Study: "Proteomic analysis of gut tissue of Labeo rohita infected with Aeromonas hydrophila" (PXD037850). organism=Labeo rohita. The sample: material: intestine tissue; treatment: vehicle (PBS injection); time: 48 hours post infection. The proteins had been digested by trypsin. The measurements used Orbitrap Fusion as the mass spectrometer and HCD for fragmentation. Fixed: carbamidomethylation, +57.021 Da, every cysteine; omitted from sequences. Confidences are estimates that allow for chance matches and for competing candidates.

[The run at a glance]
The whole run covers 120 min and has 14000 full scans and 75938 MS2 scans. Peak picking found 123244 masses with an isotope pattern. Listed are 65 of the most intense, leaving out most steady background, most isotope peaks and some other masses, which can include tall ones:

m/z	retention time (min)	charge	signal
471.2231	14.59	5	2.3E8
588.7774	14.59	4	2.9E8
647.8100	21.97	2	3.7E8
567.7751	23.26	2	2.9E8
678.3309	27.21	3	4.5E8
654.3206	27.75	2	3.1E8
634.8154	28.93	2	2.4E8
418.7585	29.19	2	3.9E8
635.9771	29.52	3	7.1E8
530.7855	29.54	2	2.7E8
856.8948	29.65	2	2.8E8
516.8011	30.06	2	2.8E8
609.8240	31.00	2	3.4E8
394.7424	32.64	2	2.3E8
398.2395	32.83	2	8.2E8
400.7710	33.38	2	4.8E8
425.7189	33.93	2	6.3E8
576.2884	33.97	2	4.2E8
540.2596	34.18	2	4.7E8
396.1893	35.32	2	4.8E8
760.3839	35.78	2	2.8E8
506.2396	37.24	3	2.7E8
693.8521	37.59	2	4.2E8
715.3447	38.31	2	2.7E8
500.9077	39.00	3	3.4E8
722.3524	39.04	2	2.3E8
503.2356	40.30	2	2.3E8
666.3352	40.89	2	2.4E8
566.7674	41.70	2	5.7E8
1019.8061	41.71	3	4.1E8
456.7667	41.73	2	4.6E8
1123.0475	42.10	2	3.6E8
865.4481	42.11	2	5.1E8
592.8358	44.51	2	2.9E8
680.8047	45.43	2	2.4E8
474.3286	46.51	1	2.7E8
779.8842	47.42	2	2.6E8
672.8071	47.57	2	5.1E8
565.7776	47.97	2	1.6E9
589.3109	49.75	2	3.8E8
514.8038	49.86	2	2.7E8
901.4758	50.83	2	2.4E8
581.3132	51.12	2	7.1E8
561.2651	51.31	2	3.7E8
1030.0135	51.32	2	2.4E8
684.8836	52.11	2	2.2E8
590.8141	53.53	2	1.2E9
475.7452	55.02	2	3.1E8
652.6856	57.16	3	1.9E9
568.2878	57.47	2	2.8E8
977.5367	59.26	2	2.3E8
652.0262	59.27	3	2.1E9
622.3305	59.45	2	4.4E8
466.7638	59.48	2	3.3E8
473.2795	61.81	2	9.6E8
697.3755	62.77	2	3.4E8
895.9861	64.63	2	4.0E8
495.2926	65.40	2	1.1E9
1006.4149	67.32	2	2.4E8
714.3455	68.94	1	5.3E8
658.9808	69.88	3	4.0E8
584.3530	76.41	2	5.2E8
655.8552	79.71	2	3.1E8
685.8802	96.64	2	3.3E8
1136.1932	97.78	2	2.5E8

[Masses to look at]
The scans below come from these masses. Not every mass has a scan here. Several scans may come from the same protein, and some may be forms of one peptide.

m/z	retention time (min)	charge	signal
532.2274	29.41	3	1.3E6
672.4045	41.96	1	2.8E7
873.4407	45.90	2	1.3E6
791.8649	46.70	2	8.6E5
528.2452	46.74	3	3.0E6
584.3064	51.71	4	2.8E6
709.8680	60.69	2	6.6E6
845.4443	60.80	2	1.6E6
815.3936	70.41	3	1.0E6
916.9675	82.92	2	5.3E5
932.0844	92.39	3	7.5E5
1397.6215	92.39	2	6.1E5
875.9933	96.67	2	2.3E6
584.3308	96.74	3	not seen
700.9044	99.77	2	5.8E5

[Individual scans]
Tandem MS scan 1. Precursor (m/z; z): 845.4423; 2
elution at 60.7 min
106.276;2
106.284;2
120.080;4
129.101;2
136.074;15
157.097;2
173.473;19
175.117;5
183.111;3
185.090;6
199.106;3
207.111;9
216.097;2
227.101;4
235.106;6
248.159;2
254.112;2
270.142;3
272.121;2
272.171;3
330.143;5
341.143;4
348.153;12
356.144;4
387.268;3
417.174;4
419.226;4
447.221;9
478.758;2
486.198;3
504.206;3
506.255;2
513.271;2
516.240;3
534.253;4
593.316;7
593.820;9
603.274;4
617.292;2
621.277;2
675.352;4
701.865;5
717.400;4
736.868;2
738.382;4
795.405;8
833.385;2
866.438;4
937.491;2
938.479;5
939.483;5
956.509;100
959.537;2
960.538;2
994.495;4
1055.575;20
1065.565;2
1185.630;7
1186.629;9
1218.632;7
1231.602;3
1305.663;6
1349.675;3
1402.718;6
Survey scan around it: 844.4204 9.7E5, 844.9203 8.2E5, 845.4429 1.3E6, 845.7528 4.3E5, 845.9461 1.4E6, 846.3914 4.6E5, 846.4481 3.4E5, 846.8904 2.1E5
Ions assigned:
- 175.117: y1+ +R
- 387.268: y3+ +VL
- 956.509: y8+
- 478.758: y8++
- 1055.575: y9+ +V
- 1218.632: y10+ +Y
- 1305.663: y11+ +S
- 1402.718: y12+ +P
- 701.865: y12++
- 939.483: y8-NH3+
- 736.868: y13-NH3++
- 183.111: b2-H2O+
- 270.142: b3-H2O+
- 617.292: b6-H2O+
- 157.097: int(SP-CO)
- 185.090: int(SP)
- 199.106: int(PT)
- 254.112: int(SSP-H2O)
- 272.121: int(SSP)
- 330.143: int(PSY-H2O)
- 348.153: int(PSY)
- 447.221: int(PSYV)
- 136.074: imm(Y)
Best match: ISSPSYVPTQQDVLR
Chance of being right: 99%
Also possible: none close

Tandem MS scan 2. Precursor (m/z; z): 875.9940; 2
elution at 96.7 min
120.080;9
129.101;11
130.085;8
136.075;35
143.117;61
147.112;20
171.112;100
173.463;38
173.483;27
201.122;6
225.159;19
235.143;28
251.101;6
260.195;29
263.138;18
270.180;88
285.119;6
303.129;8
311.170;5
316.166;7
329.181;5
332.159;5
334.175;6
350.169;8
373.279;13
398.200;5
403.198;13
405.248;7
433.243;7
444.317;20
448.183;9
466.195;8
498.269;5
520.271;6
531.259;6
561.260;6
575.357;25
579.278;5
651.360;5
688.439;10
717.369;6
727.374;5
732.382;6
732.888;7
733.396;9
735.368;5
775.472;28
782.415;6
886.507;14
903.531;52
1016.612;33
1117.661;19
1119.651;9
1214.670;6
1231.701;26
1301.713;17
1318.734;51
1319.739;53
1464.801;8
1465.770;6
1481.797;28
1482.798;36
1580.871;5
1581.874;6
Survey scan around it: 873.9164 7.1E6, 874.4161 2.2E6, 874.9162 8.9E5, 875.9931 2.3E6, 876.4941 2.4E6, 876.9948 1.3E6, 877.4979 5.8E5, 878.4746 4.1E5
Ions assigned:
- 147.112: y1+ +K
- 260.195: y2+ +I
- 373.279: y3+ +I
- 444.317: y4+ +A
- 575.357: y5+ +M
- 688.439: y6+ +I
- 775.472: y7+ +S
- 903.531: y8+ +Q
- 1016.612: y9+ +I
- 1117.661: y10+ +T
- 1231.701: y11+ +N
- 1318.734: y12+ +S
- 1481.797: y13+ +Y
- 1580.871: y14+ +V
- 171.112: b2+ +AV
- 270.180: b3+ +V
- 433.243: b4+ +Y
- 520.271: b5+ +S
- 735.368: b7+ +NT
- 129.101: y1-H2O+
- 130.085: y1-NH3+
- 886.507: y8-NH3+
- 1214.670: y11-NH3+
- 1301.713: y12-NH3+
- 651.360: y12-NH3++
- 732.888: y13-NH3++
- 782.415: y14-NH3++
- 143.117: a2+
- 405.248: a4+
- 201.122: int(SI)
- 235.143: int(VY-CO)
- 251.101: int(YS)
- 263.138: int(VY)
- 285.119: int(SNT-H2O)
- 303.129: int(SNT)
- 311.170: int(NTI-H2O)
- 316.166: int(IMA)
- 329.181: int(NTI)
- 332.159: int(VYS-H2O)
- 350.169: int(VYS)
- 403.198: int(SIMA)
- 466.195: int(YSNT)
- 136.075: imm(Y)
- 733.396: y13-NH3++ 13C
- 1319.739: y12+ 13C
- 1482.798: y13+ 13C
- 1581.874: y14+ 13C
Best match: AVVYSNTIQSIMAIIK
Chance of being right: 99%
Also possible: none close

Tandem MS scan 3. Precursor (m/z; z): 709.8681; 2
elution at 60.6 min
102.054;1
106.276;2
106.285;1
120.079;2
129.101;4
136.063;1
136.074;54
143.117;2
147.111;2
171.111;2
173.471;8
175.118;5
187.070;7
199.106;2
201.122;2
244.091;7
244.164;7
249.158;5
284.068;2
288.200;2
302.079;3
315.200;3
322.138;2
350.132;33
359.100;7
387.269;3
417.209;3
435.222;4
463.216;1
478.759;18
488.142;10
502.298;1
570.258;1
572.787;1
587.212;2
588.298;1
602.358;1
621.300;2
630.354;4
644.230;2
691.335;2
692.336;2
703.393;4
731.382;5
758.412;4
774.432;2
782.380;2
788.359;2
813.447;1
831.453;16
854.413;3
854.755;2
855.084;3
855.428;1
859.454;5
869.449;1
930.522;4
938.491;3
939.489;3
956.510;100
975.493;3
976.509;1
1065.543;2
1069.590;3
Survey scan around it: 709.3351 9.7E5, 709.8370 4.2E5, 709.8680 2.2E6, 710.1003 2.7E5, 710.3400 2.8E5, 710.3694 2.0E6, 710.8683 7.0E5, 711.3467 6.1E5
Ions assigned:
- 175.118: y1+ +R
- 288.200: y2+ +L
- 387.269: y3+ +V
- 502.298: y4+ +D
- 630.354: y5+ +Q
- 758.412: y6+ +Q
- 859.454: y7+ +T
- 956.510: y8+ +P
- 478.759: y8++
- 1069.590: y9+ +I
- 187.070: b2+ +AD
- 350.132: b3+ +Y
- 463.216: b4+ +I
- 938.491: y8-H2O+
- 939.489: y8-NH3+
- 322.138: a3+
- 435.222: a4+
- 171.111: int(PT-CO)
- 199.106: int(PT)
- 244.091: int(QD)
- 136.074: imm(Y)
Best match: ADYIPTQQDVLR
Chance of being right: 99%
Also possible: none close

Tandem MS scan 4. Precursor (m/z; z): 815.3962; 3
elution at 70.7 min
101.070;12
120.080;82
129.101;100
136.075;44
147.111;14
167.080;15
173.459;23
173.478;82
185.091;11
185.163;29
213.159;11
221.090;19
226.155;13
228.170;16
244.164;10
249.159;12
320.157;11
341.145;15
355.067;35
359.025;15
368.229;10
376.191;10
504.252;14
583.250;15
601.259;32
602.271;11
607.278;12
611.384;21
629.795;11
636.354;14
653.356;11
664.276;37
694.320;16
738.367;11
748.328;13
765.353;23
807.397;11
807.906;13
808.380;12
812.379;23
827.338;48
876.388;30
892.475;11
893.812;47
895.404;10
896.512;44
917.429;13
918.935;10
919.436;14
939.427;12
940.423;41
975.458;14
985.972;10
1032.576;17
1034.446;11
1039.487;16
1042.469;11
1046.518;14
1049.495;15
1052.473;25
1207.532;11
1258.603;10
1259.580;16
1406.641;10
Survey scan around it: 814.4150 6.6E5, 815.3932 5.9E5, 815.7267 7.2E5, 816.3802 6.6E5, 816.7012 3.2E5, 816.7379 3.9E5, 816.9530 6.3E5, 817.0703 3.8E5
Ions assigned:
- 376.191: y4+
- 504.252: y5+ +Q
- 664.276: y6+ +C
- 827.338: y7+ +Y
- 940.423: y8+ +L
- 1039.487: y9+ +V
- 221.090: b2+ +YG
- 320.157: b3+ +V
- 629.795: b12++
- 694.320: b13-H2O++
- 101.070: imm(Q)
- 120.080: imm(F)
- 136.075: imm(Y)
Best match: YGVPKPGLEDSDFVLYCQSGGR
Chance of being right: 90%
Also possible: none close

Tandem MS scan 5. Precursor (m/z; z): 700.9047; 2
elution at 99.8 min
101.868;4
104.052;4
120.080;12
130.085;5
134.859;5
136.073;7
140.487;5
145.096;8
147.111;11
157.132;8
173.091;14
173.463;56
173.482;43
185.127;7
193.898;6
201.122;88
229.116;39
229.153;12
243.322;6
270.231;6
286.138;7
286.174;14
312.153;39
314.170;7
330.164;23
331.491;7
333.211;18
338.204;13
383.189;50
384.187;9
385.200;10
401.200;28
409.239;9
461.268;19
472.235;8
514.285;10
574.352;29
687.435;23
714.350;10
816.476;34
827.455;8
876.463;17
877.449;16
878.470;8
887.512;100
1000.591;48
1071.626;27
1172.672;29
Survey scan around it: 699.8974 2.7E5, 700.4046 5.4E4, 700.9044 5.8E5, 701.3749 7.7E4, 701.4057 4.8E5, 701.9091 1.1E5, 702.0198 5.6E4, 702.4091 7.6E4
Ions assigned:
- 147.111: y1+ +K
- 333.211: y3+ +SV
- 461.268: y4+ +Q
- 574.352: y5+ +I
- 687.435: y6+ +L
- 816.476: y7+ +E
- 887.512: y8+ +A
- 1000.591: y9+ +L
- 1071.626: y10+ +A
- 1172.672: y11+ +T
- 229.116: b2+ +DI
- 330.164: b3+ +T
- 401.200: b4+ +A
- 514.285: b5+ +L
- 827.455: b8+ +AEL
- 130.085: y1-NH3+
- 229.153: y2-NH3+
- 312.153: b3-H2O+
- 383.189: b4-H2O+
- 201.122: a2+
- 145.096: int(TA-CO)
- 157.132: int(AL-CO)
- 173.091: int(TA)
- 185.127: int(AL)
- 286.174: int(ITA)
- 314.170: int(LAE)
Best match: DITALAELIQSVK
Chance of being right: 99%
Also possible: none close

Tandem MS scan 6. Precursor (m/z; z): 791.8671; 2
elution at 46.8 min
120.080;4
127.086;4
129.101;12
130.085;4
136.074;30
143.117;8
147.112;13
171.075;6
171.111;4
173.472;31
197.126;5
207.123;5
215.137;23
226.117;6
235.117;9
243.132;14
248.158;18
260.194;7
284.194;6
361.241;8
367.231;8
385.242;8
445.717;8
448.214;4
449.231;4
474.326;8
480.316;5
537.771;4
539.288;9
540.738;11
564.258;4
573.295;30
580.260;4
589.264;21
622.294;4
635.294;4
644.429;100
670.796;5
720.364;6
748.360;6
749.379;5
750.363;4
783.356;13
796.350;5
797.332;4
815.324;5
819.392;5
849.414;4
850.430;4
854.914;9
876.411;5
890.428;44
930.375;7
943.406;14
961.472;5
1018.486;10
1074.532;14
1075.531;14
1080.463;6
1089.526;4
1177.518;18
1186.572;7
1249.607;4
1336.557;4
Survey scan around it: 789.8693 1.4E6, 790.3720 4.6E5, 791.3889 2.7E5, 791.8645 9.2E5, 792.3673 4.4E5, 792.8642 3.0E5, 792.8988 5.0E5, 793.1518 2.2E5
Ions assigned:
- 147.112: y1+ +K
- 248.158: y2+ +T
- 796.350: y7+
- 943.406: y8+ +F
- 1080.463: y9+ +H
- 540.738: y9++
- 1177.518: y10+ +P
- 589.264: y10++
- 670.796: y11++ +Y
- 243.132: b2+ +EI
- 129.101: y1-H2O+
- 130.085: y1-NH3+
- 580.260: y10-H2O++
- 622.294: b5-H2O+
- 215.137: a2+
- 120.080: imm(F)
- 136.074: imm(Y)
Best match: EIYPHFTCATDTK
Chance of being right: 99%
Also possible: none close

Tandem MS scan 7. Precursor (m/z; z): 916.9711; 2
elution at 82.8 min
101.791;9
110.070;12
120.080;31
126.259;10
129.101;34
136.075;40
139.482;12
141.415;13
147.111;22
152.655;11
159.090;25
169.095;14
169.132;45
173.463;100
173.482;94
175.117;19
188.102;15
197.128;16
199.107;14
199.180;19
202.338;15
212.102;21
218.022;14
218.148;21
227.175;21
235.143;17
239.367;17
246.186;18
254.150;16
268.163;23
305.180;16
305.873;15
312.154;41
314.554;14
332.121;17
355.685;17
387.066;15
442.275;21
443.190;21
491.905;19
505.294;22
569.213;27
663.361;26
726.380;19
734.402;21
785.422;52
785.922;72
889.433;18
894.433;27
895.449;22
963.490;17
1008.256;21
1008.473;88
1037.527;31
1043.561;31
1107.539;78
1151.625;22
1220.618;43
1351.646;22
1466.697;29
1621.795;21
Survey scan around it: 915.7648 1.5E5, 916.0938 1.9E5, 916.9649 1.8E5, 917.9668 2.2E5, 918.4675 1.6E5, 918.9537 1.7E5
Ions assigned:
- 147.111: y1+ +K
- 218.148: y2+ +A
- 305.180: y3+ +S
- 505.294: y5+ +SI
- 663.361: y7+ +GT
- 734.402: y8+ +A
- 894.433: y9+ +C
- 1008.473: y10+ +N
- 1107.539: y11+ +V
- 1220.618: y12+ +L
- 1351.646: y13+ +M
- 1466.697: y14+ +D
- 268.163: b3+ +LGP
- 726.380: b7+
- 129.101: y1-H2O+
- 254.150: int(GPV)
- 312.154: int(PVD)
- 443.190: int(PVDM)
Best match: LGPVDMLVNCAGTSISAK
Chance of being right: 99%
Also possible: none close

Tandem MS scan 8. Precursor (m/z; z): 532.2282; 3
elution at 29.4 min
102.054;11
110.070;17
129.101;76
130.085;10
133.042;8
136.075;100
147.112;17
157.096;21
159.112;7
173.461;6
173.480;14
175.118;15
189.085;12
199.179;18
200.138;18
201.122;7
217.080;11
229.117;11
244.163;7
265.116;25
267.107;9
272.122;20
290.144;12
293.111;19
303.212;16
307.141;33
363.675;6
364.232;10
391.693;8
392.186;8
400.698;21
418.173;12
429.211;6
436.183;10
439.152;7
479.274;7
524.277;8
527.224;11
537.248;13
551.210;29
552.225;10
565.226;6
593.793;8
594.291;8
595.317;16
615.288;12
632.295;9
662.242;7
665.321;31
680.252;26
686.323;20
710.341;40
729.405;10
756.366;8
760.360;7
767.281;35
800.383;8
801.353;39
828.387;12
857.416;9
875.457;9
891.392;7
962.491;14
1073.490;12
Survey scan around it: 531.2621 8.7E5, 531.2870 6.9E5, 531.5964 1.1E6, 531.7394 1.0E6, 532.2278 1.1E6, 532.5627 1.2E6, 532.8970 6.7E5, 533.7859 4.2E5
Ions assigned:
- 147.112: y1+ +K
- 307.141: y2+ +C
- 436.183: y3+ +E
- 565.226: y4+ +E
- 680.252: y5+ +D
- 767.281: y6+ +S
- 364.232: b3+ +IIH
- 665.321: b6+ +EDG
- 828.387: b7+ +Y
- 129.101: y1-H2O+
- 130.085: y1-NH3+
- 418.173: y3-H2O+
- 662.242: y5-H2O+
- 199.179: a2+
- 800.383: a7+
- 439.152: int(HEDG)
- 102.054: imm(E)
- 110.070: imm(H)
- 133.042: imm(C(cam))
- 136.075: imm(Y)
Best match: IIHEDGYSDEECK
Chance of being right: 99%
Also possible: none close

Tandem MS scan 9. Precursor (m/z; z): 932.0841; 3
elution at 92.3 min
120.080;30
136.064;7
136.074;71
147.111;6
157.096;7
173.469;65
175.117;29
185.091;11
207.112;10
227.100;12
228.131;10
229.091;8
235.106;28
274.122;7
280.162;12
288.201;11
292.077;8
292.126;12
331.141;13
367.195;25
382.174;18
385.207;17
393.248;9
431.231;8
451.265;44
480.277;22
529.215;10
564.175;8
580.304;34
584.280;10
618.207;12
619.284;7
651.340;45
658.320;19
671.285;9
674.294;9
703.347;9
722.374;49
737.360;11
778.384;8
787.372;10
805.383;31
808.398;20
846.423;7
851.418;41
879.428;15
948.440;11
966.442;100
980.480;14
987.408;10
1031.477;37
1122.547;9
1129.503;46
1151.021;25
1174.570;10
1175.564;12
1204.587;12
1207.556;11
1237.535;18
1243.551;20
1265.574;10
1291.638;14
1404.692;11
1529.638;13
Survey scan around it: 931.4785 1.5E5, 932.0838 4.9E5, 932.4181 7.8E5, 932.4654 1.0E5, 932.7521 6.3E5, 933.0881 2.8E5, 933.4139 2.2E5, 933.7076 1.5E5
Ions assigned:
- 175.117: y1+ +R
- 288.201: y2+ +I
- 451.265: y3+ +Y
- 580.304: y4+ +E
- 651.340: y5+ +A
- 722.374: y6+ +A
- 851.418: y7+ +E
- 966.442: y8+ +D
- 1129.503: y9+ +Y
- 1243.551: y10+ +N
- 1529.638: y13+ +GDN
- 185.091: b2+ +SP
- 385.207: b4+ +LS
- 658.320: b6+ +IC
- 805.383: b7+ +F
- 1031.477: b9+ +PE
- 1265.574: b11+ +YA
- 948.440: y8-H2O+
- 280.162: b3-H2O+
- 367.195: b4-H2O+
- 480.277: b5-H2O+
- 787.372: b7-H2O+
- 157.096: a2+
- 207.112: int(YA-CO)
- 227.100: int(PE)
- 229.091: int(NN)
- 235.106: int(YA)
- 292.126: int(YAG)
- 120.080: imm(F)
- 136.074: imm(Y)
Best match: SPLSICFPEYAGDNNYDEAAEYIR
Chance of being right: 99%
Also possible: none close

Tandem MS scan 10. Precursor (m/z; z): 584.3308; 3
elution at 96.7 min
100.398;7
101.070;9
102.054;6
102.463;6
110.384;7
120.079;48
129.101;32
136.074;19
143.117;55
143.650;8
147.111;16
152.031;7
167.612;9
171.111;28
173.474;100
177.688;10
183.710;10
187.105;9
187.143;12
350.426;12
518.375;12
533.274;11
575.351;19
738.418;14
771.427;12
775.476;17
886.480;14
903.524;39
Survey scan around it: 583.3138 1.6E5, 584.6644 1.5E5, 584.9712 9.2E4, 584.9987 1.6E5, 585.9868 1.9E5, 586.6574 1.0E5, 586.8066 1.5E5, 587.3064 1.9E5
Same neutral mass as scan 2, at another charge and at about the same time. Shared peaks include scan 2's b2+, y1+, y5+, y7+ and y8+.
Ions assigned:
- 147.111: y1+ +K
- 187.143: y3++ +II
- 575.351: y5+ +MA
- 775.476: y7+ +SI
- 903.524: y8+ +Q
- 171.111: b2+ +AV
- 129.101: y1-H2O+
- 143.117: a2+
- 101.070: imm(Q)
- 136.074: imm(Y)
Best match: AVVYSNTIQSIMAIIK
Chance of being right: 90%
Also possible: none close

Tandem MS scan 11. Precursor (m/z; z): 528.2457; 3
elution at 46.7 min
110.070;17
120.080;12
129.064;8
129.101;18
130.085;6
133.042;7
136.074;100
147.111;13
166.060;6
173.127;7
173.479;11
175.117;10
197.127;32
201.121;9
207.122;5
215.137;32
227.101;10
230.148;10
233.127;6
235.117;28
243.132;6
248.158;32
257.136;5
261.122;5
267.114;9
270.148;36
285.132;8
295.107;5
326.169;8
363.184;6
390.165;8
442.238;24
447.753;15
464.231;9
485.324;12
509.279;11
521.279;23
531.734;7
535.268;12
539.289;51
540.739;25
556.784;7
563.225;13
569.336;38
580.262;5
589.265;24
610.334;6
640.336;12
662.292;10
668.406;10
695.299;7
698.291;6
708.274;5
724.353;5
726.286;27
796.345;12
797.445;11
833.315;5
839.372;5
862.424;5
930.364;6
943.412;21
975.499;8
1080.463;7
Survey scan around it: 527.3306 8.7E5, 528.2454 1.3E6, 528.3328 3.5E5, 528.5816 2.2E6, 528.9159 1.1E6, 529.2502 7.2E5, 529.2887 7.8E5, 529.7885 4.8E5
The same neutral mass as scan 6, at another charge and at about the same time. The peaks in common include scan 6's b2+, y1+, y2+, y7+, y8+, y9+, y9++ and y10++.
Ions assigned:
- 147.111: y1+ +K
- 248.158: y2+ +T
- 363.184: y3+ +D
- 464.231: y4+ +T
- 535.268: y5+ +A
- 695.299: y6+ +C
- 796.345: y7+ +T
- 943.412: y8+ +F
- 1080.463: y9+ +H
- 540.739: y9++
- 589.265: y10++ +P
- 243.132: b2+ +EI
- 129.101: y1-H2O+
- 130.085: y1-NH3+
- 230.148: y2-H2O+
- 390.165: y7-NH3++
- 531.734: y9-H2O++
- 580.262: y10-H2O++
- 215.137: a2+
- 207.122: int(PH-CO)
- 233.127: int(YP-CO)
- 235.117: int(PH)
- 257.136: int(HF-CO)
- 261.122: int(YP)
- 285.132: int(HF)
- 110.070: imm(H)
- 120.080: imm(F)
- 133.042: imm(C(cam))
- 136.074: imm(Y)
Best match: EIYPHFTCATDTK
Chance of being right: 99%
Also possible: none close

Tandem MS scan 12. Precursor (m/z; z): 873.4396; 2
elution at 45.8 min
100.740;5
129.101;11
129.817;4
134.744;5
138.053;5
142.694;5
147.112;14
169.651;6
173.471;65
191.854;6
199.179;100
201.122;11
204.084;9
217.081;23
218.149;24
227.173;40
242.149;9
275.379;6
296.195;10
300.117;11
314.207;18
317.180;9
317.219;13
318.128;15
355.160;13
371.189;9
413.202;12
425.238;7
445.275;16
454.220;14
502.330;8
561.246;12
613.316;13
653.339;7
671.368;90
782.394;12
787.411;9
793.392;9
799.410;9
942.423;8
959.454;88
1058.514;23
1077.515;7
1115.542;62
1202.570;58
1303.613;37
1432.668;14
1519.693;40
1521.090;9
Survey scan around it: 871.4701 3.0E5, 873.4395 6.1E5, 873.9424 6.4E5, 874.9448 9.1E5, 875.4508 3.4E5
Ions assigned:
- 147.112: y1+ +K
- 218.149: y2+ +A
- 317.219: y3+ +V
- 445.275: y4+ +Q
- 671.368: y6+ +PE
- 799.410: y7+ +Q
- 959.454: y8+ +C
- 1058.514: y9+ +V
- 1115.542: y10+ +G
- 1202.570: y11+ +S
- 1303.613: y12+ +T
- 1432.668: y13+ +E
- 1519.693: y14+ +S
- 227.173: b2+ +LI
- 314.207: b3+ +S
- 787.411: b8+
- 129.101: y1-H2O+
- 201.122: y2-NH3+
- 782.394: y7-NH3+
- 942.423: y8-NH3+
- 296.195: b3-H2O+
- 425.238: b4-H2O+
- 613.316: b6-H2O+
- 199.179: a2+
- 217.081: int(SE)
- 300.117: int(SET-H2O)
- 318.128: int(SET)
- 355.160: int(QPE)
Best match: LISETSGVCQPEQVAK
Chance of being right: 99%
Also possible: none close

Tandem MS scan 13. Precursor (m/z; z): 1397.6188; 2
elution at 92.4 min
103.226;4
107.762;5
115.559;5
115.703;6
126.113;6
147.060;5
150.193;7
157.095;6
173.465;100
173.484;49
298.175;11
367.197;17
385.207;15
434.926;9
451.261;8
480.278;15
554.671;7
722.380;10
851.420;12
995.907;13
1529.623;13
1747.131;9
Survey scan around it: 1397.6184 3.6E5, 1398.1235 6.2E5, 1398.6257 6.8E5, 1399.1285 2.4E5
The same neutral mass as scan 9, at another charge and at about the same time. The peaks in common include that scan's b4+, y3+, y6+, y7+ and y13+.
Ions assigned:
- 451.261: y3+ +YIR
- 722.380: y6+ +AAE
- 851.420: y7+ +E
- 1529.623: y13+
- 298.175: b3+ +SPL
- 385.207: b4+ +S
- 367.197: b4-H2O+
- 480.278: b5-H2O+
- 157.095: a2+
Best match: SPLSICFPEYAGDNNYDEAAEYIR
Chance of being right: 90%
Also possible: none close

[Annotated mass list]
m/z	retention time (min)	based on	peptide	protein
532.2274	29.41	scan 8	IIHEDGYSDEECK	a variant or close relative of Guanine nucleotide-binding protein G(i) subunit alpha-2 (A0A498NS01)
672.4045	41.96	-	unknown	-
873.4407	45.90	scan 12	LISETSGVCQPEQVAK	3-dehydrosphinganine reductase (A0A498N094)
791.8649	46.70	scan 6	EIYPHFTCATDTK	Guanine nucleotide-binding protein G(i) subunit alpha-2 (A0A498NS01)
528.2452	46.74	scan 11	EIYPHFTCATDTK	Guanine nucleotide-binding protein G(i) subunit alpha-2 (A0A498NS01)
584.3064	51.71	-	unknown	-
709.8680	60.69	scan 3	ADYIPTQQDVLR	Guanine nucleotide-binding protein G(i) subunit alpha-2 (A0A498NS01)
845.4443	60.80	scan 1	ISSPSYVPTQQDVLR	a variant or close relative of Guanine nucleotide-binding protein G(i) subunit alpha-2 (A0A498NS01)
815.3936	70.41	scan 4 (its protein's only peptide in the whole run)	YGVPKPGLEDSDFVLYCQSGGR	Epithelial-stromal interaction 1 (A0A498NI55) (rests on one peptide)
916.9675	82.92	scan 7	LGPVDMLVNCAGTSISAK	3-dehydrosphinganine reductase (A0A498N094)
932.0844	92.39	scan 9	SPLSICFPEYAGDNNYDEAAEYIR	Guanine nucleotide-binding protein G(i) subunit alpha-2 (A0A498NS01)
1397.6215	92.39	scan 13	SPLSICFPEYAGDNNYDEAAEYIR	Guanine nucleotide-binding protein G(i) subunit alpha-2 (A0A498NS01)
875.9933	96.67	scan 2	AVVYSNTIQSIMAIIK	Guanine nucleotide-binding protein G(i) subunit alpha-2 (A0A498NS01)
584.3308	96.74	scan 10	AVVYSNTIQSIMAIIK	Guanine nucleotide-binding protein G(i) subunit alpha-2 (A0A498NS01)
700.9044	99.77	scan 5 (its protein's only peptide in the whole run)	DITALAELIQSVK	Zinc-binding protein A33 (A0ABQ8LX51) (rests on one peptide)

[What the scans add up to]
- Scans 1, 2, 3, 6, 8, 9, 10, 11 and 13: 6 peptides of Guanine nucleotide-binding protein G(i) subunit alpha-2 (ROHU_015040, A0A498NS01) or of its close relatives.
- Scans 7 and 12: 2 peptides of 3-dehydrosphinganine reductase (ROHU_019718, A0A498N094). These scans cover residues 120-137 and 245-260 of its 340 residues.